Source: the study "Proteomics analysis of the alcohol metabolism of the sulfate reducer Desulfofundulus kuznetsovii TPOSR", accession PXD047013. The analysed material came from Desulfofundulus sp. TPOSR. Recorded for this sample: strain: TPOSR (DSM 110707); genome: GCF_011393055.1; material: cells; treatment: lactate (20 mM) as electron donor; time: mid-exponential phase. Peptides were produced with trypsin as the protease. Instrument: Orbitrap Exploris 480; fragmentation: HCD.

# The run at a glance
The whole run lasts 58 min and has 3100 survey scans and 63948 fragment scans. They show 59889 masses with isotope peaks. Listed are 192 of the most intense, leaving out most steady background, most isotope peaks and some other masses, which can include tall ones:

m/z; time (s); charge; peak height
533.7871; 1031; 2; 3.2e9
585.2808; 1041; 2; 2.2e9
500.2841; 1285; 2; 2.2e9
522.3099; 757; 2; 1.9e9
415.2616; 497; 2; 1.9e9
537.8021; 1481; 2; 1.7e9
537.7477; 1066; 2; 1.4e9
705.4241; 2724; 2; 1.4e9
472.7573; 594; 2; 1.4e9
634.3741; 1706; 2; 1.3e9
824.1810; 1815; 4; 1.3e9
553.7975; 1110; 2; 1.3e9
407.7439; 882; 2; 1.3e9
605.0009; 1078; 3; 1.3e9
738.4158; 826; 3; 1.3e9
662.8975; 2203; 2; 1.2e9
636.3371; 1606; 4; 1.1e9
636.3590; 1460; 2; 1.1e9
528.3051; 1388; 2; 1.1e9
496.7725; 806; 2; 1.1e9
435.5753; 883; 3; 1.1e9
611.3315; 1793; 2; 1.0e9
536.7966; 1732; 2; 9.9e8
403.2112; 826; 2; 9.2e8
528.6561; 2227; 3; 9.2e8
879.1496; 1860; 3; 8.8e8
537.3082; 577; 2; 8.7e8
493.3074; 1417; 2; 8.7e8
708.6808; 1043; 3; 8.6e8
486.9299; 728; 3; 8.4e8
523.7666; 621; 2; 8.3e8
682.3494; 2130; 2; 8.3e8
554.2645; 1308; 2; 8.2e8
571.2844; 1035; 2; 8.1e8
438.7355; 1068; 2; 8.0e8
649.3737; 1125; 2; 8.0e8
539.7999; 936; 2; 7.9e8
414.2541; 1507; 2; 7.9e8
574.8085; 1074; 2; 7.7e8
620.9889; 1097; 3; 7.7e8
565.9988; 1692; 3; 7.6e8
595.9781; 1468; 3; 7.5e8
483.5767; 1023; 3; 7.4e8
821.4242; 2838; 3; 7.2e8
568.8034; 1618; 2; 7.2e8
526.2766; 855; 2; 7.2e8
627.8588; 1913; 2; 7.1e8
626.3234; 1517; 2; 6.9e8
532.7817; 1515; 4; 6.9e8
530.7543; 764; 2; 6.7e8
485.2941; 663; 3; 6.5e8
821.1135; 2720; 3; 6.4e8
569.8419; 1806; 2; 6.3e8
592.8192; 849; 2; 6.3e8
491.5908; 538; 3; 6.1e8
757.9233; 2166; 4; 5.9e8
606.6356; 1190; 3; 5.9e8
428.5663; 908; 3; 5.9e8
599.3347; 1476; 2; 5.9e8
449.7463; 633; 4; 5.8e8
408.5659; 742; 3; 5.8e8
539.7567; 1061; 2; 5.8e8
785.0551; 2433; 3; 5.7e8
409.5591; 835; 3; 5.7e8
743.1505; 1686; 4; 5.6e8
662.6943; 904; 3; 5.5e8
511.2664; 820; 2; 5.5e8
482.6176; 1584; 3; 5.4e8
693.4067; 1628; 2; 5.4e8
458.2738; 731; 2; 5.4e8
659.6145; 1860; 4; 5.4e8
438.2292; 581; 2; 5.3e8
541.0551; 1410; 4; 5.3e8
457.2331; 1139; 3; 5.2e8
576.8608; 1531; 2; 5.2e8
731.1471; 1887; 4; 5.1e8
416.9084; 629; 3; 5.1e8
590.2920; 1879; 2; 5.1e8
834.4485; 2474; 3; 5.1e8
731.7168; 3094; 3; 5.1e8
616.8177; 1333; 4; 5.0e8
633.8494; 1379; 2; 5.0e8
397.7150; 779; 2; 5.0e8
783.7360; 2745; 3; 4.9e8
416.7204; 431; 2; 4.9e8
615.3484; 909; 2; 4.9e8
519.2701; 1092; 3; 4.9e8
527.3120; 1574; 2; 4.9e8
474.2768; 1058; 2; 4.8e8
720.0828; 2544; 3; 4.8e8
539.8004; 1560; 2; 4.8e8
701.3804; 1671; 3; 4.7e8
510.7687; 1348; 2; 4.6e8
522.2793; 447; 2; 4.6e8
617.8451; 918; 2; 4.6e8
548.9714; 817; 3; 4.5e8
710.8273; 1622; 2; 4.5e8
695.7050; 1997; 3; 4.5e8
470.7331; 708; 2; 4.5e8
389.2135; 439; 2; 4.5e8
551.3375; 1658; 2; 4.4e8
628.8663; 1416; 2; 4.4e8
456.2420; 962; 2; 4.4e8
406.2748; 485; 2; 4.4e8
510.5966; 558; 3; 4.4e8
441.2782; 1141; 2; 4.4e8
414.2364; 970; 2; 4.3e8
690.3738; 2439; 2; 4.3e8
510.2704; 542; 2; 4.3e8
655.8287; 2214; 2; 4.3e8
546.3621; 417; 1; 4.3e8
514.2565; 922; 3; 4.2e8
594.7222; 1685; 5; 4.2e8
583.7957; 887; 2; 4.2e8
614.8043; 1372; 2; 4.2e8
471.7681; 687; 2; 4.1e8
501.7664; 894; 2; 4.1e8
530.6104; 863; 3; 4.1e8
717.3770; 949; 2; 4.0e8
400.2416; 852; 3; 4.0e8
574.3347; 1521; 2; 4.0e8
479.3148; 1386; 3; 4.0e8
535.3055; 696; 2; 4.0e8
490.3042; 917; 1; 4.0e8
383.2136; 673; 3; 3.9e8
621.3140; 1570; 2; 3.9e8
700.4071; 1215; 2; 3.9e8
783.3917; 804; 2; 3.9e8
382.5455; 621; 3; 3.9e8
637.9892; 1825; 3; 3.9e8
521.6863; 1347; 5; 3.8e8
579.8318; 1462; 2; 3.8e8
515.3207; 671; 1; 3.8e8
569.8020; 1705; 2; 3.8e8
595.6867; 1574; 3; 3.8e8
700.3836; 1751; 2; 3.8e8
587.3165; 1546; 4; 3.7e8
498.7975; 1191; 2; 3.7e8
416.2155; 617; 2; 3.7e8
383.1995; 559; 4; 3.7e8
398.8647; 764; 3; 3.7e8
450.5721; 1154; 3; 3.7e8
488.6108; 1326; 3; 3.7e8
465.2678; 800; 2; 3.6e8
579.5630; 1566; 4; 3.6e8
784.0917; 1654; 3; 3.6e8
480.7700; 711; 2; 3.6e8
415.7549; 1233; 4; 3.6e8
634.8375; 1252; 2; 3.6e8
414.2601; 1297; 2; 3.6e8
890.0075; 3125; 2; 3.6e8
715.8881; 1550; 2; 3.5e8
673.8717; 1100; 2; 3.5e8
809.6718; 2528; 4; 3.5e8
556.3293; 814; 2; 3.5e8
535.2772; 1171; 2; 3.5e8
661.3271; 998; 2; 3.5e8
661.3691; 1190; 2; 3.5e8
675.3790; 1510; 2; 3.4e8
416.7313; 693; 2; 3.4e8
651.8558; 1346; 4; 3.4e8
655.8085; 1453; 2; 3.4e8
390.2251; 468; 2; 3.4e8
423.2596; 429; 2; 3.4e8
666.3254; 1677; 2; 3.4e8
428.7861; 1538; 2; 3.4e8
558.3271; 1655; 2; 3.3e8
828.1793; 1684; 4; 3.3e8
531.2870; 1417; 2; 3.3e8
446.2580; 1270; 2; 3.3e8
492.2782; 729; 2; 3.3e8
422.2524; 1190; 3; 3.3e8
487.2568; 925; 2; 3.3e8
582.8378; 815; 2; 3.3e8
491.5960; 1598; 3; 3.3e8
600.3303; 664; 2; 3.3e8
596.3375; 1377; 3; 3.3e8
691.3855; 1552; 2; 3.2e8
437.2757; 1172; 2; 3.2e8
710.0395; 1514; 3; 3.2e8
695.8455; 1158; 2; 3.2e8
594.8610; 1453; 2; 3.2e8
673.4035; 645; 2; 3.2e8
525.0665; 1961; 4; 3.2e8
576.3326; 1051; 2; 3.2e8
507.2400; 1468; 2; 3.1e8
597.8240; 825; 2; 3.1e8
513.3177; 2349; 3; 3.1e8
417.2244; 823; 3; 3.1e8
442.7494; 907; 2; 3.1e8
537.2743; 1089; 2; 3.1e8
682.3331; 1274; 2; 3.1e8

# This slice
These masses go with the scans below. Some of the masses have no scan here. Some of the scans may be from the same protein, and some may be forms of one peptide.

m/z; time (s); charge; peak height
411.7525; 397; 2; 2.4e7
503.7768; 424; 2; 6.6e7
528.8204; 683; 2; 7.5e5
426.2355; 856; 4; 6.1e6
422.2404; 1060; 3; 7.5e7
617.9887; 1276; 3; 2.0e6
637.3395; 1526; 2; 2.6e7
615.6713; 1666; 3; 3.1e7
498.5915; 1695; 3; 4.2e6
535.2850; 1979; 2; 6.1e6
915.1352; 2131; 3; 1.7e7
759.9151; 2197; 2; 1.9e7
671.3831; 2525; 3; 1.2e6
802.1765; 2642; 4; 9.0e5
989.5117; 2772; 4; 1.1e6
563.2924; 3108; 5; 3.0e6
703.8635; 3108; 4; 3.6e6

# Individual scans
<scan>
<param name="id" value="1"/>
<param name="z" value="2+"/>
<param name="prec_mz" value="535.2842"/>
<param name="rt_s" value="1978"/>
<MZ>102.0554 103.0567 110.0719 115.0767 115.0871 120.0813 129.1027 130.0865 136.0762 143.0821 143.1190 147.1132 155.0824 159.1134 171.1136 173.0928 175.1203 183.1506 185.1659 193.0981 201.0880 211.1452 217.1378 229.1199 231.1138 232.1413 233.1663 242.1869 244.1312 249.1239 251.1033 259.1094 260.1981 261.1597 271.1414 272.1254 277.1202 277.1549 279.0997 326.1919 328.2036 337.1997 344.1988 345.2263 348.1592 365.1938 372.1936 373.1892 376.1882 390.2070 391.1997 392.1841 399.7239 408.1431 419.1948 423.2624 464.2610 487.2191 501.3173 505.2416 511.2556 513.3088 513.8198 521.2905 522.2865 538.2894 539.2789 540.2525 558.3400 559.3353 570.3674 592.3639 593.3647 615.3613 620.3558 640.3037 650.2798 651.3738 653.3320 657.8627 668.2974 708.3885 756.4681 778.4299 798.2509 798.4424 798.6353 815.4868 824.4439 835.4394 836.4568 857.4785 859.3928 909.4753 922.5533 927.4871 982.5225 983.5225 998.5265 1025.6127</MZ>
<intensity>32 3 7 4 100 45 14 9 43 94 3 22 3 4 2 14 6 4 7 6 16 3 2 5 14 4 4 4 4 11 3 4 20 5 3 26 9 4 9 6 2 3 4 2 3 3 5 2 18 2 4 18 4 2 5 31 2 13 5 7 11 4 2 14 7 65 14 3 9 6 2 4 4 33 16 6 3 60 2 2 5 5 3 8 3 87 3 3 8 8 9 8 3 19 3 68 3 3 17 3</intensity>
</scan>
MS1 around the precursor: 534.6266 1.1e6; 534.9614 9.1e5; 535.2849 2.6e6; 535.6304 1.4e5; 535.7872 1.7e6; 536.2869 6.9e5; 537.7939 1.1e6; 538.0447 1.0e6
Assignment: AAEFIDYLK, 99%
Source protein: Transcriptional regulator, IclR family (SAMN02745219_02379, A0A1M6INQ4, Desulfofundulus thermosubterraneus)
Peak annotations:
102.06  immonium E
115.09  a2
120.08  immonium F
129.10  y1-H2O
130.09  y1-NH3
136.08  immonium Y
143.08  b2
147.11  y1
173.09  int AE-CO
201.09  int AE
229.12  int ID
233.17  int FI-CO
242.19  y2-H2O
244.13  a3
249.12  int EF-CO
251.10  int DY-CO
259.11  int EF-H2O
260.20  y2
261.16  int FI
272.13  b3
277.12  int EF
277.15  int YL
279.10  int DY
326.19  y5++
348.16  int AEF
372.19  int EFI-H2O
376.19  int FID
390.21  int EFI
391.20  a4
392.18  int IDY
399.72  y6++
419.19  b4
423.26  y3
538.29  y4
651.37  y5
798.44  y6
909.48  y7-H2O
927.49  y7
998.53  y8
Likely co-fragmented peptide: HGGIVGVFGYGGGVIGR/3 at m/z 534.62, with y1 175.12, y2 232.14, y3 345.23, b4 365.19, b5 464.26, y5 501.32, y6 558.34, y7 615.36, b7 620.36, b9 824.44

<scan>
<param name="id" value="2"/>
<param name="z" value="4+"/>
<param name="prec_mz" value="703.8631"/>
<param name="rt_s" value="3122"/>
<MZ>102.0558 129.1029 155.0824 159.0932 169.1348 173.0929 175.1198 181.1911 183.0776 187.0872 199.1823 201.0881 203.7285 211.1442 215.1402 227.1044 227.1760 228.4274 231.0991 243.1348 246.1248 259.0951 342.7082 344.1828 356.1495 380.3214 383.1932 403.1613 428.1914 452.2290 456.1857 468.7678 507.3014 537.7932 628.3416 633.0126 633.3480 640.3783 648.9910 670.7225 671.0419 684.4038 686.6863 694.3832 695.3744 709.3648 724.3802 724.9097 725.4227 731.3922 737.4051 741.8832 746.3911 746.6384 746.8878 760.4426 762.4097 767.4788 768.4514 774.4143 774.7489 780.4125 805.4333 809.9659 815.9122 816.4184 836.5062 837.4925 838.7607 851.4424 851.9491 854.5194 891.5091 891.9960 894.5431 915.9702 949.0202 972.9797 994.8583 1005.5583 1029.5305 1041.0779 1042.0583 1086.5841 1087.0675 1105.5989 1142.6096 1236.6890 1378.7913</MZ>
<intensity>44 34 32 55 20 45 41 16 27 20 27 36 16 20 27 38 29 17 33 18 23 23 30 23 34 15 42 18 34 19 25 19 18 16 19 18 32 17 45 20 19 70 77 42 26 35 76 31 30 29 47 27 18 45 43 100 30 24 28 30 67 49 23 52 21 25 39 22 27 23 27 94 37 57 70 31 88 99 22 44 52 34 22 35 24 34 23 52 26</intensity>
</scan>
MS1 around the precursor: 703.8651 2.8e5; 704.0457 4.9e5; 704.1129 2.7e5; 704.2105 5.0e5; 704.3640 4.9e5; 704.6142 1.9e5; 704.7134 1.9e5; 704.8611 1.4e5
Assignment: EASWEEALDYVAAKLAEVKEKYGGR, 99%
Source protein: Thiosulfate reductase / polysulfide reductase chain A (SAMN02745219_00144, A0A1M6AHT1, Desulfofundulus thermosubterraneus)
Peak annotations:
102.06  a1
159.09  immonium W
173.09  a2
175.12  y1
183.08  b2-H2O
201.09  b2
403.16  int SWE
452.23  y4
456.19  b4-H2O
468.77  y8++
633.01  y17+++
633.35  y17+++ M+1
694.38  y19+++
709.36  y6
724.91  y13++
737.41  y20+++
760.44  y14++
780.41  y21+++
809.97  y15++
891.51  y16++
949.02  y17++
1005.56  y18++
1041.08  y19++
1105.60  y20++

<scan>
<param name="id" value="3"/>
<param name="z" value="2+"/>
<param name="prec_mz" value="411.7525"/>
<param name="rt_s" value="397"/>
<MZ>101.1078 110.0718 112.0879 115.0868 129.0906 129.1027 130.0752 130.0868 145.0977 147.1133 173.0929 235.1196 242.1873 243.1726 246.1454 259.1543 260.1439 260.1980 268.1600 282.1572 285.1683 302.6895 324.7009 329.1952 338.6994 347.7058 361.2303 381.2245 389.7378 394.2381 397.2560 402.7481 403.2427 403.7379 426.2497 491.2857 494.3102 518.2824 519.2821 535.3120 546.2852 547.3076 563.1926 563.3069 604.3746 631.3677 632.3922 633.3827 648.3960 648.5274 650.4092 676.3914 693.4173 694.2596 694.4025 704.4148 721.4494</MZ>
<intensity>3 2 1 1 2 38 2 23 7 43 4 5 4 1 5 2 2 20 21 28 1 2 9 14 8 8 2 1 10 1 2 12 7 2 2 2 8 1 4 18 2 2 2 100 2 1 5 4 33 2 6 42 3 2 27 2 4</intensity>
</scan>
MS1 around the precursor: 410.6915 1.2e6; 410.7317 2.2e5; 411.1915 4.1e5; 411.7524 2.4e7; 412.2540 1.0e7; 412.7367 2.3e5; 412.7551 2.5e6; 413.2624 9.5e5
Assignment: TARPHLK, 99%
Source protein: Transcriptional regulator, IclR family (SAMN02745219_02379, A0A1M6INQ4, Desulfofundulus thermosubterraneus)
Peak annotations:
101.11  immonium K
110.07  immonium H
112.09  immonium R-NH3
129.10  y1-H2O
130.09  y1-NH3
145.10  a2
147.11  y1
173.09  b2
235.12  int PH
242.19  y2-H2O
243.17  y2-NH3
260.20  y2
282.16  b5++
329.20  b3
338.70  b6++
361.23  y6++
397.26  y3
402.75  precursor-H2O++
403.24  precursor-NH3++
426.25  b4
494.31  y4
535.31  a5
546.29  b5-NH3
563.31  b5
633.38  y5-NH3
648.40  a6
650.41  y5
676.39  b6
721.45  y6

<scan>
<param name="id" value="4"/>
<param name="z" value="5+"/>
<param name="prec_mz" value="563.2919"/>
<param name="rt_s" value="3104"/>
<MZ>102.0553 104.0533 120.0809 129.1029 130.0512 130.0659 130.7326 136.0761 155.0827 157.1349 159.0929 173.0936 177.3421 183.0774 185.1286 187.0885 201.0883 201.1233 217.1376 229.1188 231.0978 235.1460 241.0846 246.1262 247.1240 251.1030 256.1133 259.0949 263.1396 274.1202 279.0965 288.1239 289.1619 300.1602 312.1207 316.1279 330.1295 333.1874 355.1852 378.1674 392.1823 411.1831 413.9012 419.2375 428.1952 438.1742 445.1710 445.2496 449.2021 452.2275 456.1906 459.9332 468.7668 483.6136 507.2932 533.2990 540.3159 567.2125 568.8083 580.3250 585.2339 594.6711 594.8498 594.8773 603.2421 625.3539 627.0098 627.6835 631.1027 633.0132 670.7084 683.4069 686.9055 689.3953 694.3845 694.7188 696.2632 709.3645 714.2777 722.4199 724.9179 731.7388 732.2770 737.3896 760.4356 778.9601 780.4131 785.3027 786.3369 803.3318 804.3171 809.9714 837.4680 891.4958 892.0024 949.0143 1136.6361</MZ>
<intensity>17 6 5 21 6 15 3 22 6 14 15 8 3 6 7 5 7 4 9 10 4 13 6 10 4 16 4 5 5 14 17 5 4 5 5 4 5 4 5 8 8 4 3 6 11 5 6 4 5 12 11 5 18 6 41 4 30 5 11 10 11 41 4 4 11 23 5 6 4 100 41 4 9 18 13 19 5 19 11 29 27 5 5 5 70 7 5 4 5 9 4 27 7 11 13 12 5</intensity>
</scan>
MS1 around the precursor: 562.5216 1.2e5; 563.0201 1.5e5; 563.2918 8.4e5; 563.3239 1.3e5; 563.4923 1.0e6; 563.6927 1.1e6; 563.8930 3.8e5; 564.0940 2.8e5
Same neutral mass as scan 2, in a different charge state and at about the same time. Recurring here: that scan's y14++, y15++, y16++, y17++, y17+++, y19+++, y20+++ and y21+++.
Assignment: EASWEEALDYVAAKLAEVKEKYGGR, 99%
Source protein: Thiosulfate reductase / polysulfide reductase chain A (SAMN02745219_00144, A0A1M6AHT1, Desulfofundulus thermosubterraneus)
Peak annotations:
102.06  a1
136.08  immonium Y
157.13  int AL-CO
159.09  immonium W
173.09  a2
183.08  b2-H2O
185.13  int AL
201.09  b2
201.12  int LD-CO
229.12  int LD
231.10  int EE-CO
235.15  int YV-CO
241.08  int EE-H2O
246.13  int SW-CO
251.10  int DY-CO
259.09  int EE
263.14  int YV
274.12  int SW
279.10  int DY
288.12  b3
289.16  y3
312.12  int EEA-H2O
316.13  int WE
330.13  int EEA
355.19  y6++
378.17  int DYV
392.18  int LDY
419.24  y7++
445.17  int WEE
449.20  int DYVA
452.23  y4
456.19  b4-H2O
459.93  y12+++
468.77  y8++
483.61  y13+++
507.29  y14+++
540.32  y15+++
568.81  y10++
580.33  y5
585.23  b5-H2O
594.67  y16+++
603.24  b5
625.35  y11++
633.01  y17+++
670.71  y18+++
689.40  y12++
694.38  y19+++
694.72  y19+++ M+1
709.36  y6
714.28  b6-H2O
724.92  y13++
732.28  b6
737.39  y20+++
760.44  y14++
780.41  y21+++
785.30  b7-H2O
803.33  b7
809.97  y15++
837.47  y7
891.50  y16++
892.00  y16++ M+1
949.01  y17++

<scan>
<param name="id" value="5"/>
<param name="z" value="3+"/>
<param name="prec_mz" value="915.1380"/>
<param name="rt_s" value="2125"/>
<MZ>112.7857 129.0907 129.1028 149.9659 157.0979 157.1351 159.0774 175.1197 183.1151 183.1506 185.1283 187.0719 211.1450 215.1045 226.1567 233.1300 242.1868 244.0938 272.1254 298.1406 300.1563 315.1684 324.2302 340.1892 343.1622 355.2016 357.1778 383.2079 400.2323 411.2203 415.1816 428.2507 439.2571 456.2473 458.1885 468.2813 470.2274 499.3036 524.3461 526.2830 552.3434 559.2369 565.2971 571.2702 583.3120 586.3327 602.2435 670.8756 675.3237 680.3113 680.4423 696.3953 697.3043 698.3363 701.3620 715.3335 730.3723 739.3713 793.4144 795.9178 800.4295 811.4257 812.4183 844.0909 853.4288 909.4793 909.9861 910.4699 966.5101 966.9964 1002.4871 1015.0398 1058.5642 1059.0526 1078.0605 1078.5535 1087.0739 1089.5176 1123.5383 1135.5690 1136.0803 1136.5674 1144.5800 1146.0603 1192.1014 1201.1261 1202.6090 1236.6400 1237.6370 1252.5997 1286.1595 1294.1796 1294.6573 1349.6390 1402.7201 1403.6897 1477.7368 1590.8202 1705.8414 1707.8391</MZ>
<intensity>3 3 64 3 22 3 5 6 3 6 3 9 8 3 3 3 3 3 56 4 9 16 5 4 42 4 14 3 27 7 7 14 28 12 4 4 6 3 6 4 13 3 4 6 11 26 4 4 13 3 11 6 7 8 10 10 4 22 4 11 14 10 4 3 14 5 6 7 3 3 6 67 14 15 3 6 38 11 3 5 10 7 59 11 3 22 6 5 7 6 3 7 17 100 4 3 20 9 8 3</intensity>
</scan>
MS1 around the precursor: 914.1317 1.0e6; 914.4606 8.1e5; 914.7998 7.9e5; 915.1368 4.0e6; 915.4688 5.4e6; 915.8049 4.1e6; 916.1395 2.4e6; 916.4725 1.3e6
Assignment: GVDALDGSPLIDIKPYSSDVDSVPGAR, 99%
Source protein: tRNA-Thr(GGU) m(6)t(6)A37 methyltransferase TsaA (SAMN02745219_00749, A0A1M6CT81, Desulfofundulus thermosubterraneus)
Peak annotations:
129.10  a2
157.10  b2
157.14  int AL-CO
159.08  int DA-CO
175.12  y1
183.15  int PL-CO
185.13  int AL
187.07  int DA
211.15  int PL
215.10  int VD
226.16  int KP
242.19  int IK
272.13  b3
300.16  int DAL
315.17  a4
324.23  int PLI
343.16  b4
355.20  int GSPL
357.18  int ALDG
383.21  y4-NH3
400.23  y4
415.18  int DALD
428.25  a5
439.26  int PLID
456.25  b5
499.30  y5
552.34  int PLIDI
571.27  b6
586.33  y6
675.32  y13++
680.44  int PLIDIK
701.36  y7
715.33  b8
730.37  y14-H2O++
739.37  y14++
795.92  y15++
800.43  y8
853.43  y16++
966.51  y18++
1002.49  y10
1015.04  y19++
1058.56  y20++
1078.06  y21-H2O++
1078.55  y21-NH3++
1087.07  y21++
1089.52  y11
1135.57  b12-H2O
1136.57  b12-H2O M+1
1144.58  y22++
1201.13  y23++
1236.64  y24++
1349.64  y13
1477.74  y14
1590.82  y15
1705.84  y16

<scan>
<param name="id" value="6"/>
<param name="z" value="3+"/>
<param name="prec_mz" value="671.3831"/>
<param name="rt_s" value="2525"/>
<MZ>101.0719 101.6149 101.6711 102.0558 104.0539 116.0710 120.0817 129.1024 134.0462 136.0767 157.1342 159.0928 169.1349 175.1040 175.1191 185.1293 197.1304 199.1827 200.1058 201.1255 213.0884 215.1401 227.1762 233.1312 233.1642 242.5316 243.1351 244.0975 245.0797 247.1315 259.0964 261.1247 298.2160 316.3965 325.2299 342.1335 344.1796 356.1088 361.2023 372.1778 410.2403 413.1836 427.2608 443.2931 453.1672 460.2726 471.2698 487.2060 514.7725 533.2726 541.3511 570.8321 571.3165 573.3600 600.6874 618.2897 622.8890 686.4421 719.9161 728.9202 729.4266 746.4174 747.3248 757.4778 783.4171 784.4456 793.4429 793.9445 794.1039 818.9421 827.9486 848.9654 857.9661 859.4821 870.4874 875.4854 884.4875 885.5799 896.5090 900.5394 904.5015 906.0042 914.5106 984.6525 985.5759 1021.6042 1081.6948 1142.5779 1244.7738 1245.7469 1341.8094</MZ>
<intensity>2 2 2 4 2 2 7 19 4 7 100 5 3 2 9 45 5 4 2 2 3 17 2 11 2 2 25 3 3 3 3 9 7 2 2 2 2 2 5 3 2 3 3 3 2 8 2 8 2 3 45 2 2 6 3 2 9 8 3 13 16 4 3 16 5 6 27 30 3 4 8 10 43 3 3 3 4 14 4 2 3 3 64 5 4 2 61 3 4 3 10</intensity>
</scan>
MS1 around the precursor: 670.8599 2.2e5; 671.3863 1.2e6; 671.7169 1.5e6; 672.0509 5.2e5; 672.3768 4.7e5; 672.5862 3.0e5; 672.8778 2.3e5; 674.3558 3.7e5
Assignment: AILEEDPYPVKALLVWR, 99%
Source protein: Thiosulfate reductase / polysulfide reductase chain A (SAMN02745219_00144, A0A1M6AHT1, Desulfofundulus thermosubterraneus)
Peak annotations:
102.06  immonium E
136.08  immonium Y
157.13  a2
159.09  immonium W
169.13  int PV-CO
175.12  y1
185.13  b2
197.13  int PV
199.18  int IL-CO
213.09  int DP
215.14  int LE-CO
227.18  int IL
233.13  int PY-CO
243.14  int LE
245.08  int ED
259.10  int EE
261.12  int PY
298.22  b3
342.13  int EDP
344.18  y2-NH3
361.20  y2
372.18  int LEE
427.26  b4
443.29  y7++
460.27  y3
487.21  int LEED
541.35  y9++
573.36  y4
622.89  y10++
686.44  y5
719.92  y12-H2O++
728.92  y12++
729.43  y12++ M+1
757.48  y6
784.45  y13-H2O++
793.44  y13++
793.94  y13++ M+1
848.97  y14-H2O++
857.97  y14++
885.58  y7
906.00  y15-NH3++
914.51  y15++
984.65  y8
1081.69  y9
1244.77  y10
1341.81  y11

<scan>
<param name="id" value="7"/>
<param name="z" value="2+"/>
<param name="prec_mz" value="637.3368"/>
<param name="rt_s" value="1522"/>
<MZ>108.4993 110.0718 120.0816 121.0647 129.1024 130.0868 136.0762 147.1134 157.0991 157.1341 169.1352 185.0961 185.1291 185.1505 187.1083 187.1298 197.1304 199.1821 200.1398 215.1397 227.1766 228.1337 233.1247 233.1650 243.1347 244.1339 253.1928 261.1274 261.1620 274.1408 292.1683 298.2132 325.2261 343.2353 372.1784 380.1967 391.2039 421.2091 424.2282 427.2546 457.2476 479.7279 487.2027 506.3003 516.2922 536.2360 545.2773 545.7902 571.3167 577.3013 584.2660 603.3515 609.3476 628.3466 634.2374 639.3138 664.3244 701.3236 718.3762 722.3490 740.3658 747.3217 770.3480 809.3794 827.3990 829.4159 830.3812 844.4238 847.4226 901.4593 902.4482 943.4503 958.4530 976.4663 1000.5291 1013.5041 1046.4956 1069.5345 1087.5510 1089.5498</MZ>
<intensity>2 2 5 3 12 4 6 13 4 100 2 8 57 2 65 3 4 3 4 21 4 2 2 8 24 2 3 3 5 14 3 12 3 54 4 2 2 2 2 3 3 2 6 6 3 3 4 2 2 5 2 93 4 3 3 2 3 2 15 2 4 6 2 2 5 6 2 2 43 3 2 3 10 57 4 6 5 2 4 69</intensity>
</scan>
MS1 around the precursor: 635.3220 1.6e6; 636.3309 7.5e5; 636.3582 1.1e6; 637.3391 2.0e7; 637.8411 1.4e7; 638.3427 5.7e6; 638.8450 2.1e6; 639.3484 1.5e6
Against scan 6, the neutral mass is about 738.47 Da lighter. The peaks in common include that scan's b2, b3 and b4. Moved by the same mass, divided by the ion's charge: that scan's y7 to 147.11 (y1 here), y9 to 343.24 (y3 here), y10 to 506.30 (y4 here), y11 to 603.35 (y5 here), y15++ to 545.28 (y9++ here).
Assignment: AILEEDPYPVK, 90%
Source protein: Thiosulfate reductase / polysulfide reductase chain A (SAMN02745219_00144, A0A1M6AHT1, Desulfofundulus thermosubterraneus)
Peak annotations:
129.10  y1-H2O
130.09  y1-NH3
136.08  immonium Y
147.11  y1
157.13  a2
169.14  int PV-CO
185.13  b2
197.13  int PV
199.18  int IL-CO
215.14  int LE-CO
227.18  int IL
243.13  int LE
298.21  b3
325.23  y3-H2O
343.24  y3
372.18  int LEE
427.25  b4
457.25  int PYPV
479.73  y8-H2O++
487.20  int LEED
506.30  y4
545.28  y9++
603.35  y5
718.38  y6
829.42  y7-H2O
847.42  y7
958.45  y8-H2O
976.47  y8
1089.55  y9

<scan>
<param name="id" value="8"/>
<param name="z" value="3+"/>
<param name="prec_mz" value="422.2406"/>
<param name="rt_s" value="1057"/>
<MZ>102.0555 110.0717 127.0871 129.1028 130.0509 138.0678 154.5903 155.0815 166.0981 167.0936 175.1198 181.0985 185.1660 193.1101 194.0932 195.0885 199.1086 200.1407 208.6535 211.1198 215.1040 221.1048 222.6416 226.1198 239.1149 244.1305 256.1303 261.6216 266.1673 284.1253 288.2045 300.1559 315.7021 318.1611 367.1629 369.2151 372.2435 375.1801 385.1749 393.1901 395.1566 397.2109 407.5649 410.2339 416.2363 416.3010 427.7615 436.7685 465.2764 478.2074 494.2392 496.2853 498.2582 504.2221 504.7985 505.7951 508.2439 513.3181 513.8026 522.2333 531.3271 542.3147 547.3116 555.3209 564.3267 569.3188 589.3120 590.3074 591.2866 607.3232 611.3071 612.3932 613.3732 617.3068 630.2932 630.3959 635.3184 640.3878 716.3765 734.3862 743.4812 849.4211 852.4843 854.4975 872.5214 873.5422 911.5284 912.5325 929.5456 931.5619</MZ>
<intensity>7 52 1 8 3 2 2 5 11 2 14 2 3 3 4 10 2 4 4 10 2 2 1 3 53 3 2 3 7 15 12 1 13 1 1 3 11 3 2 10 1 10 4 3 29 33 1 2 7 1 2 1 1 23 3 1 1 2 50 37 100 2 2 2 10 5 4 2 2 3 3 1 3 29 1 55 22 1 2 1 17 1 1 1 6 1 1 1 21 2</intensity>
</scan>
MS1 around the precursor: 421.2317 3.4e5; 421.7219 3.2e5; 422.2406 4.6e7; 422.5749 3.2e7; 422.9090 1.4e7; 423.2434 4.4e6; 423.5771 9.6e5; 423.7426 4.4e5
Assignment: HTPGELVDKLR, 99%
Source protein: ParB-like catalytic effector domain-containing protein (SAMN02745219_02057, A0A1M6HN15, Desulfofundulus thermosubterraneus)
Peak annotations:
102.06  immonium E
110.07  immonium H
127.09  int PG-CO
155.08  int PG
175.12  y1
181.10  int TP-H2O
199.11  int TP
200.14  y3-NH3++
208.65  y3++
211.12  a2
215.10  int VD
221.10  b2-H2O
239.11  b2
244.13  int DK
256.13  int TPG
261.62  b5++
266.17  y4++
284.13  int PGE
288.20  y2
300.16  int GEL
315.70  y5++
318.16  b6++
372.24  y6++
375.18  b4-H2O
385.17  int TPGE
393.19  b4
397.21  int PGEL
416.24  precursor-H2O+++
416.30  y3
427.76  y7-H2O++
436.77  y7++
465.28  y8++
494.24  a5
504.22  b5-H2O
504.80  y9-H2O++
513.32  y4-H2O
513.80  y9++
522.23  b5
531.33  y4
555.32  y10-H2O++
564.33  y10++
607.32  a6
611.31  int PGELVD
613.37  y5-NH3
617.31  b6-H2O
630.40  y5
635.32  b6
716.38  b7-H2O
734.39  b7
743.48  y6
849.42  b8
872.52  y7
911.53  y8-H2O
912.53  y8-H2O M+1
929.55  y8

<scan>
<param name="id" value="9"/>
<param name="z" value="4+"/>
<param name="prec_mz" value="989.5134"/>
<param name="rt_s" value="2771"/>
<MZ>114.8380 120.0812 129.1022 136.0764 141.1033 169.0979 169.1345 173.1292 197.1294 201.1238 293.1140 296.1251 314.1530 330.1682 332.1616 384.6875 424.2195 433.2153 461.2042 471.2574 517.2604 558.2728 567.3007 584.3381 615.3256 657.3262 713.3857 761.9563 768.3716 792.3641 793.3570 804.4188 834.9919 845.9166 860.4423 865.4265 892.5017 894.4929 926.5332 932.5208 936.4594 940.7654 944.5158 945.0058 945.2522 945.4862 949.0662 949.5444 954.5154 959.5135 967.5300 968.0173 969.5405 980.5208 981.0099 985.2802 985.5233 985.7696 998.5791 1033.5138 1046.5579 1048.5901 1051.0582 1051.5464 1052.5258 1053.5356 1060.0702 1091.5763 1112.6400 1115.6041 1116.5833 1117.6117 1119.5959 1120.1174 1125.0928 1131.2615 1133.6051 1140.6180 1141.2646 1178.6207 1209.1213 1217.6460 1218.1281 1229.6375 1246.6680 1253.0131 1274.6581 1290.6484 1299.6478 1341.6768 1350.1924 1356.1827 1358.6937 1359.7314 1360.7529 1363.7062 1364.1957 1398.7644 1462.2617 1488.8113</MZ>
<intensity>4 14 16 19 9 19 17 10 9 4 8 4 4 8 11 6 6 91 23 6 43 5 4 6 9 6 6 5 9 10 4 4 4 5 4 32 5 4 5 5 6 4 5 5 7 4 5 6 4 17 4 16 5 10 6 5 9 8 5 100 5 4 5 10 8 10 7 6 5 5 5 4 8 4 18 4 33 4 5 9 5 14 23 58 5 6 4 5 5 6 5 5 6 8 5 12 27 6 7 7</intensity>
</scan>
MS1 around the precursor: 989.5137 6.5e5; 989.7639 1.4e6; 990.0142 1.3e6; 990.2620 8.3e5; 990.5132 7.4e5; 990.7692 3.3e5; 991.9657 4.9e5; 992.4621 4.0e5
Assignment: TPSGKIEFVSSLLEKNGFPSFPAYEPVPAPPEGYFR, 99%
Source protein: Thiosulfate reductase / polysulfide reductase chain A (SAMN02745219_00144, A0A1M6AHT1, Desulfofundulus thermosubterraneus)
Peak annotations:
120.08  immonium F
136.08  immonium Y
141.10  int PA-CO
169.10  int PA
169.13  int PV-CO
173.13  int SL-CO
197.13  int PV
201.12  int SL
293.11  int YE
314.15  int FPS-H2O
332.16  int FPS
384.69  y6++
433.22  y7++
461.20  int PAYE
471.26  b5
517.26  y9++
558.27  y10-NH3++
567.30  b11++
584.34  b6
615.33  y11++
657.33  int PAYEPV
713.39  b7
768.37  y6
860.44  b8
865.43  y7
894.49  b17++
936.46  y8
959.51  b9
968.02  b18++
1033.51  y9
1046.56  b10
1051.06  b20-H2O++
1051.55  b20-NH3++
1060.07  b20++
1125.09  b21-NH3++
1133.61  b11
1209.12  b23-NH3++
1217.65  b23++
1229.64  y11
1246.67  b12
1290.65  b24-NH3++
1358.69  y12
1359.73  b13
1363.71  b25++
1488.81  b14

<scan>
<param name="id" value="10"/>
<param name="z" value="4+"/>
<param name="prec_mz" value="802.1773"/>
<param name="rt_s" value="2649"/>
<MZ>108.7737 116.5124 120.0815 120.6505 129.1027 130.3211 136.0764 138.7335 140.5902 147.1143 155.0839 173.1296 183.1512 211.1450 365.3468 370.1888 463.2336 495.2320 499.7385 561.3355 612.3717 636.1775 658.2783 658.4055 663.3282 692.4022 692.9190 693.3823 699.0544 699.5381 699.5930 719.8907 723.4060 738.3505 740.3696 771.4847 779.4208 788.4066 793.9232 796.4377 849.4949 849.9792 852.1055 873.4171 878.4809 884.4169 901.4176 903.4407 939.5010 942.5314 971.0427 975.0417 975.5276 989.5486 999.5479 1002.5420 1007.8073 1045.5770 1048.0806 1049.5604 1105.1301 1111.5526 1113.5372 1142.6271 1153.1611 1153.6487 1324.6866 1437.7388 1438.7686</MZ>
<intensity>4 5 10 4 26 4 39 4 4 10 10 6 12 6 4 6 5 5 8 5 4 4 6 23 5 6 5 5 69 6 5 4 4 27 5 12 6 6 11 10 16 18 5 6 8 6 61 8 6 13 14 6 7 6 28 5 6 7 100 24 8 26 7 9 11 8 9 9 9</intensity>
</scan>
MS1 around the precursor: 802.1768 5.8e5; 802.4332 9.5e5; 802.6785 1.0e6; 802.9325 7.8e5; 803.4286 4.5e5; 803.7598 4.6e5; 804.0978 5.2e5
Assignment: DKPYYAYPLPGGWSQVVLREDLPPGFIK, 90%
Source protein: ParB-like catalytic effector domain-containing protein (SAMN02745219_02057, A0A1M6HN15, Desulfofundulus thermosubterraneus)
Peak annotations:
120.08  immonium F
129.10  y1-H2O
136.08  immonium Y
147.11  y1
155.08  int PG
183.15  int PL-CO
211.15  int PL
495.23  int PYYA
499.74  b8++
658.41  y6
692.40  y12++
699.05  y19+++
738.35  b6
771.48  y7
849.49  y15++
873.42  a7
901.42  b7
903.44  b16-NH3++
942.53  y16++
971.04  y17++
999.55  y18++
1048.08  y19++
1111.55  b9
1153.16  y21++
1153.65  y10-H2O

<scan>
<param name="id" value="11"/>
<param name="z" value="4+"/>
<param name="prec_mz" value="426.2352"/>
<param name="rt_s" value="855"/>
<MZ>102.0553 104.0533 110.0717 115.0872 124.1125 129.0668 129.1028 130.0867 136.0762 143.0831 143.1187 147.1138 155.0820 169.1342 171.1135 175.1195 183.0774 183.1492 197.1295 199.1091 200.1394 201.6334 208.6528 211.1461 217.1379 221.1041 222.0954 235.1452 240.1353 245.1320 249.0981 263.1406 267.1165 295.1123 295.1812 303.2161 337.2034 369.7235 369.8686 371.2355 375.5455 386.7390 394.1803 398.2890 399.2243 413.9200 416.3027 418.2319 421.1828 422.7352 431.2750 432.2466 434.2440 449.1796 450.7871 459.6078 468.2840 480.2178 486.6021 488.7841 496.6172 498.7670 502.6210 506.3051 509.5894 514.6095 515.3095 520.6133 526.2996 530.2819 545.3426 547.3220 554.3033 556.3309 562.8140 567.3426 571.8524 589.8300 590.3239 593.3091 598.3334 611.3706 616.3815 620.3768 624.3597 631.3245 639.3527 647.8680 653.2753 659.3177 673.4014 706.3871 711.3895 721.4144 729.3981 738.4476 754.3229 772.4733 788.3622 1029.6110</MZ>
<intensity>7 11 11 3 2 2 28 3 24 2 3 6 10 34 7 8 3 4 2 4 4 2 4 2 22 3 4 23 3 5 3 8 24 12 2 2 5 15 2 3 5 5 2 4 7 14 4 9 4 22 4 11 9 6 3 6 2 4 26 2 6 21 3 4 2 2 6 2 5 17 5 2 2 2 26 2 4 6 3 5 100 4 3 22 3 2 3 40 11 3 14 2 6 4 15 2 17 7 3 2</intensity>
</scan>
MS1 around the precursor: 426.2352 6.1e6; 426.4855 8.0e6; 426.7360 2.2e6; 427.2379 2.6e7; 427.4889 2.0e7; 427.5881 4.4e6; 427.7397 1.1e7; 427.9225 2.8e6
Assignment: LMYVAKEEPNRPVR, 99%
Source protein: Transcriptional regulator, IclR family (SAMN02745219_02379, A0A1M6INQ4, Desulfofundulus thermosubterraneus)
Peak annotations:
102.06  immonium E
104.05  immonium M
136.08  immonium Y
143.12  int VA-CO
169.13  int PV-CO
171.11  int VA
175.12  y1
197.13  int PV
200.14  int AK
217.14  a2
235.15  int YV-CO
245.13  b2
263.14  int YV
267.12  int MY-CO
295.11  int MY
369.72  y6++
375.55  y9+++
394.18  int MYV
399.22  y10+++
432.25  y11+++
434.24  y7++
486.60  y12+++
498.77  y8++
530.28  y13+++
554.30  y9-NH3++
562.81  y9++
598.33  y10++
624.36  y5-NH3
639.35  y11-NH3++
647.87  y11++
721.41  y6-NH3
729.40  y12++

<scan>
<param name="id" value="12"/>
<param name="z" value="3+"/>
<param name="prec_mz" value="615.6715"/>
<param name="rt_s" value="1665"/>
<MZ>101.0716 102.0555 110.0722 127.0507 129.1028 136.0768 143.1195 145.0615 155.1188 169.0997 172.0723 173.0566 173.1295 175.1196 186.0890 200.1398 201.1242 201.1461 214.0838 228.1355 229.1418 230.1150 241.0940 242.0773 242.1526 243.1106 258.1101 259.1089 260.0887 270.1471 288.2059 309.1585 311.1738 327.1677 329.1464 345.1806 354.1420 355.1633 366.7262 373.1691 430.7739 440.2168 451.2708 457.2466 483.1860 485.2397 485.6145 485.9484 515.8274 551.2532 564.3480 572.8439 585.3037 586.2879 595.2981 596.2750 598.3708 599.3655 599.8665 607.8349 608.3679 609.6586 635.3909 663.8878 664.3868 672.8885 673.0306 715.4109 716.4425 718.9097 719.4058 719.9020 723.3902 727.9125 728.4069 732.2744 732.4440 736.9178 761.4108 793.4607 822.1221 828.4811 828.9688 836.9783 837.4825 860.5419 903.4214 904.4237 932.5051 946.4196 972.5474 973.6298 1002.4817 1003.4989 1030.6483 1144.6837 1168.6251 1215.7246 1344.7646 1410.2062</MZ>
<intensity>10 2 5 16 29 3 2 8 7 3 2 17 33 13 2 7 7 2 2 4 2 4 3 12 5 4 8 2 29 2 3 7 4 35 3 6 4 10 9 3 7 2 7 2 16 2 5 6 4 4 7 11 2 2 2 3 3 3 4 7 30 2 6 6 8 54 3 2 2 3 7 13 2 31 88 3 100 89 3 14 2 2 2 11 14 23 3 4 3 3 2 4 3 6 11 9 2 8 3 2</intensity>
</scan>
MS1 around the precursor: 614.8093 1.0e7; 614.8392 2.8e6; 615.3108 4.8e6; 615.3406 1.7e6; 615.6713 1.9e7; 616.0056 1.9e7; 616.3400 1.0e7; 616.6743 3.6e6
Assignment: no peptide assigned

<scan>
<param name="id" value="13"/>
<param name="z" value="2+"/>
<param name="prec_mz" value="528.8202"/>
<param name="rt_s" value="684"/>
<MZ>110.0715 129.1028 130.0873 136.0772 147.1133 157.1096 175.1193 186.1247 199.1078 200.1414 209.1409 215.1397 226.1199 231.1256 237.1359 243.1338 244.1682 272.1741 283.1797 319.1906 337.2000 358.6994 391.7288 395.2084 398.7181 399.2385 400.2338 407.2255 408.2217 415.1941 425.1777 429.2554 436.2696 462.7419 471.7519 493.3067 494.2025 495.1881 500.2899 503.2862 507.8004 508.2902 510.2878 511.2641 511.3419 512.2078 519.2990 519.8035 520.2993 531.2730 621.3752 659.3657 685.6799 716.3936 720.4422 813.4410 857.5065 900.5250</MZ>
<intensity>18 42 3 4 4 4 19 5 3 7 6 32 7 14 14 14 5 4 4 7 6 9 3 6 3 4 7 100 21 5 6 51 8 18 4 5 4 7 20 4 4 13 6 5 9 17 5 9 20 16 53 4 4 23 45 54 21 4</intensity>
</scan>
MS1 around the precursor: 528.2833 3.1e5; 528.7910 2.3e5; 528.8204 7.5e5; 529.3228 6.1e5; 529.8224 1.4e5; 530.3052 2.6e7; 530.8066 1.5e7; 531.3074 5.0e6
Assignment: AKHVILYGR, 99%
Source protein: Thiosulfate reductase / polysulfide reductase chain A (SAMN02745219_00144, A0A1M6AHT1, Desulfofundulus thermosubterraneus)
Peak annotations:
110.07  immonium H
136.08  immonium Y
157.11  y1-H2O
175.12  y1
200.14  b2
319.19  b3-H2O
337.20  b3
395.21  y3
429.26  y7++
436.27  b4
493.31  y8++
508.29  y4
520.30  precursor-NH3++
621.38  y5
720.44  y6
857.51  y7

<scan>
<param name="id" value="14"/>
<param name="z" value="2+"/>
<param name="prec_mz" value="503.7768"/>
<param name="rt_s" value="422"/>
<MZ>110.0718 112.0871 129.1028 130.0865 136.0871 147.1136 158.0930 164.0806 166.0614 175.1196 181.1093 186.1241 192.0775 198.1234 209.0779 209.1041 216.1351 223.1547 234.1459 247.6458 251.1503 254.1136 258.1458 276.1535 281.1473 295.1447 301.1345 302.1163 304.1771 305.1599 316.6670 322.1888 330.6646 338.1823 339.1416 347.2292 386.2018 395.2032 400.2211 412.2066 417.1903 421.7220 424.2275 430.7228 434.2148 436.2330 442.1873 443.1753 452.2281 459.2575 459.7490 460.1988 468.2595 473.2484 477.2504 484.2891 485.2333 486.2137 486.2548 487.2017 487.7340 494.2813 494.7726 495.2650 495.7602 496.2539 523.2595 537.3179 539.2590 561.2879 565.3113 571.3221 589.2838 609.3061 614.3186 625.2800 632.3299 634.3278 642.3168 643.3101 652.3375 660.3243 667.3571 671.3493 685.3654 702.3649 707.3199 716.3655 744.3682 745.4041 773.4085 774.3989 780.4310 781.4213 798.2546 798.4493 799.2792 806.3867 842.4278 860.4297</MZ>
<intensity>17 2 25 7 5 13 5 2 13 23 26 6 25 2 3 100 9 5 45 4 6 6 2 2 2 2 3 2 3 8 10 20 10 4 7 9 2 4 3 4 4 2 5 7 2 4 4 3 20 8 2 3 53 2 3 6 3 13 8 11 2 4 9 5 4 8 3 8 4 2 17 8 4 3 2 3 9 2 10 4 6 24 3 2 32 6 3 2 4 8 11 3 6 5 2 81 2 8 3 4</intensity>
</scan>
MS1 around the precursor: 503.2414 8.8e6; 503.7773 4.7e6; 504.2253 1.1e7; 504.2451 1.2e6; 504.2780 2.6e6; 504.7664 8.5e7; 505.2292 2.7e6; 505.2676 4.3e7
Assignment: AHLNSHISK, 99%
Source protein: Thiosulfate reductase / polysulfide reductase chain A (SAMN02745219_00144, A0A1M6AHT1, Desulfofundulus thermosubterraneus)
Peak annotations:
110.07  immonium H
129.10  y1-H2O
130.09  y1-NH3
147.11  y1
181.11  a2
209.10  b2
216.14  y2-H2O
223.15  int HL-CO
234.15  y2
251.15  int HL
304.18  b3-H2O
322.19  b3
330.66  b6++
338.18  int SHI
339.14  int NSH
347.23  y3
421.72  b8-H2O++
430.72  b8++
436.23  b4
452.23  int HLNS
459.26  y8-H2O++
459.75  y8-NH3++
468.26  y8++
484.29  y4
494.77  precursor-H2O++
495.27  precursor-NH3++
523.26  b5
571.32  y5
632.33  a6
642.32  b6-H2O
660.32  b6
667.36  y6-H2O
685.37  y6
773.41  b7
781.42  y7-NH3
798.45  y7
842.43  b8-H2O

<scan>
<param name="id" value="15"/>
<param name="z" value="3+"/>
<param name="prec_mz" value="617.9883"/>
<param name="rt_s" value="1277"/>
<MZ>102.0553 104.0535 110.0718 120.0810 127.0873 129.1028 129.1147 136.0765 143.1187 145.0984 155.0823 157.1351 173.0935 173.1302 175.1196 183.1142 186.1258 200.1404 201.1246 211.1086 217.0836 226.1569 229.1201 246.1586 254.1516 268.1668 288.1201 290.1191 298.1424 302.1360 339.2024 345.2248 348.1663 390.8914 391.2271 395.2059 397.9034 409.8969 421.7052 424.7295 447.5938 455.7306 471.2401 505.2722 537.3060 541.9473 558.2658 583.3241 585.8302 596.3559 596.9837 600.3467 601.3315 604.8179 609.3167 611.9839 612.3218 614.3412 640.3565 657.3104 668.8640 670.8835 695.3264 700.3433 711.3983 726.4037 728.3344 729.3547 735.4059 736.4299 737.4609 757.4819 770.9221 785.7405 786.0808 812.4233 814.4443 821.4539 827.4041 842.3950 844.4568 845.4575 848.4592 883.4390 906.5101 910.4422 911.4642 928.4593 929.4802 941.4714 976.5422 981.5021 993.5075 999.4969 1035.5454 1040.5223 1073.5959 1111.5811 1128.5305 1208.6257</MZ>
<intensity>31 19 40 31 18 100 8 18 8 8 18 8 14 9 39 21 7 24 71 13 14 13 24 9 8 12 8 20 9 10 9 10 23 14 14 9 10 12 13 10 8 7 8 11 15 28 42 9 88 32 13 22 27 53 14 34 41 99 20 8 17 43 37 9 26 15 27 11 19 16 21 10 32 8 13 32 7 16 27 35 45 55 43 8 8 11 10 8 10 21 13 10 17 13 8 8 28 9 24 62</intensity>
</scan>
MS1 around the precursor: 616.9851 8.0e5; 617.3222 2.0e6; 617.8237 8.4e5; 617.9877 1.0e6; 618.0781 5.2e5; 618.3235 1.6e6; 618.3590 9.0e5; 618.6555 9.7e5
Assignment: E[Methyl]ASE[Methyl]AKPAVVFHYGYR, 50%; alternatively E[Methyl]ASEAK[Methyl]PAVVFHYGYR, 25%; alternatively EASE[Methyl]AK[Methyl]PAVVFHYGYR, 15%
The peaks do not settle the modification site.
Source protein: Thiosulfate reductase / polysulfide reductase chain A (SAMN02745219_00144, A0A1M6AHT1, Desulfofundulus thermosubterraneus)
Peak annotations (top candidate):
110.07  immonium H
120.08  immonium F
129.11  immonium R
136.08  immonium Y
175.12  y1
268.17  int PAV
302.14  b3
348.17  y5++
395.21  y3
421.71  y6++
471.24  y7++
558.27  y4
604.82  y10++
611.98  precursor-H2O+++
612.32  precursor-H2O+++ M+1
668.86  y11++
695.33  y5
812.42  b8
842.40  y6
941.47  y7
993.51  b10-NH3
1040.52  y8
1111.58  y9
1208.63  y10

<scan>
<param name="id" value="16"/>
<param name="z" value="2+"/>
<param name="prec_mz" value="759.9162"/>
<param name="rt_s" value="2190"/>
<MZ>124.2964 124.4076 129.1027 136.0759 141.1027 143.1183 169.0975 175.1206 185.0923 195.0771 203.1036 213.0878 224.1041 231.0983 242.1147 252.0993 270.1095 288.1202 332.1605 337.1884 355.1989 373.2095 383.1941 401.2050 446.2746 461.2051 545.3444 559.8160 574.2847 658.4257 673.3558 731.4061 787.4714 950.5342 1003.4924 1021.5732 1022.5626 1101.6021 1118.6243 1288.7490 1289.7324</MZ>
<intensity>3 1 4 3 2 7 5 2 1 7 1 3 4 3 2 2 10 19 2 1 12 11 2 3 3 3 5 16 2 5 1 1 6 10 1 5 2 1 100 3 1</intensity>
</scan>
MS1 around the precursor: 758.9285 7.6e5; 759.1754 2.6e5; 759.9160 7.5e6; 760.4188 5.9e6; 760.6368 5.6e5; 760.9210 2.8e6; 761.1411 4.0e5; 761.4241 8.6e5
Assignment: ETGIPAYEIVSLAR, 99%
Source protein: Thiosulfate reductase / polysulfide reductase chain A (SAMN02745219_00144, A0A1M6AHT1, Desulfofundulus thermosubterraneus)
Peak annotations:
136.08  immonium Y
141.10  int PA-CO
169.10  int PA
175.12  y1
203.10  a2
213.09  b2-H2O
231.10  b2
270.11  b3-H2O
288.12  b3
332.16  int PAY
373.21  a4
383.19  b4-H2O
401.21  b4
446.27  y4
461.21  int PAYE
545.34  y5
559.82  y10++
658.43  y6
673.36  int PAYEIV
787.47  y7
950.53  y8
1021.57  y9
1101.60  y10-NH3
1118.62  y10

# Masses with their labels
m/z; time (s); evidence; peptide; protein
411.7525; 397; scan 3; TARPHLK; Transcriptional regulator, IclR family (A0A1M6INQ4)
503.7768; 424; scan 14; AHLNSHISK; Thiosulfate reductase / polysulfide reductase chain A (A0A1M6AHT1)
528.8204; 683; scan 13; AKHVILYGR; Thiosulfate reductase / polysulfide reductase chain A (A0A1M6AHT1)
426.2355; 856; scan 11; LMYVAKEEPNRPVR; Transcriptional regulator, IclR family (A0A1M6INQ4)
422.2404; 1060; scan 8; HTPGELVDKLR; ParB-like catalytic effector domain-containing protein (A0A1M6HN15)
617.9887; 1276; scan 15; E[Methyl]ASE[Methyl]AKPAVVFHYGYR (site uncertain); Thiosulfate reductase / polysulfide reductase chain A (A0A1M6AHT1)
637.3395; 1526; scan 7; AILEEDPYPVK; Thiosulfate reductase / polysulfide reductase chain A (A0A1M6AHT1)
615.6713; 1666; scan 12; unknown; -
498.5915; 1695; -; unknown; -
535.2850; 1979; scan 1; AAEFIDYLK; Transcriptional regulator, IclR family (A0A1M6INQ4)
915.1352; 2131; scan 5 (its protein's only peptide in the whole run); GVDALDGSPLIDIKPYSSDVDSVPGAR; tRNA-Thr(GGU) m(6)t(6)A37 methyltransferase TsaA (A0A1M6CT81) (rests on one peptide)
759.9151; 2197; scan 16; ETGIPAYEIVSLAR; Thiosulfate reductase / polysulfide reductase chain A (A0A1M6AHT1)
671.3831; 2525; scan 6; AILEEDPYPVKALLVWR; Thiosulfate reductase / polysulfide reductase chain A (A0A1M6AHT1)
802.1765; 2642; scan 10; DKPYYAYPLPGGWSQVVLREDLPPGFIK; ParB-like catalytic effector domain-containing protein (A0A1M6HN15)
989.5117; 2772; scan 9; TPSGKIEFVSSLLEKNGFPSFPAYEPVPAPPEGYFR; Thiosulfate reductase / polysulfide reductase chain A (A0A1M6AHT1)
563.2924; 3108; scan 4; EASWEEALDYVAAKLAEVKEKYGGR; Thiosulfate reductase / polysulfide reductase chain A (A0A1M6AHT1)
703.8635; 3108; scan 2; EASWEEALDYVAAKLAEVKEKYGGR; Thiosulfate reductase / polysulfide reductase chain A (A0A1M6AHT1)

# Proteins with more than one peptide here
- Scans 1, 3 and 11: 3 peptides of Transcriptional regulator, IclR family (SAMN02745219_02379, A0A1M6INQ4, Desulfofundulus thermosubterraneus). These scans cover residues 84-99 and 120-133 of its 278 residues.
- Scans 2, 4, 6, 7, 9, 13, 14, 15 and 16: 8 peptides of Thiosulfate reductase / polysulfide reductase chain A (SAMN02745219_00144, A0A1M6AHT1, Desulfofundulus thermosubterraneus). These scans cover residues 76-100, 108-116, 160-168, 264-293, 377-393 and 537-572 of its 694 residues.
- Scans 8 and 10: 2 peptides of ParB-like catalytic effector domain-containing protein (SAMN02745219_02057, A0A1M6HN15, Desulfofundulus thermosubterraneus). These scans cover residues 9-19 and 143-170 of its 202 residues.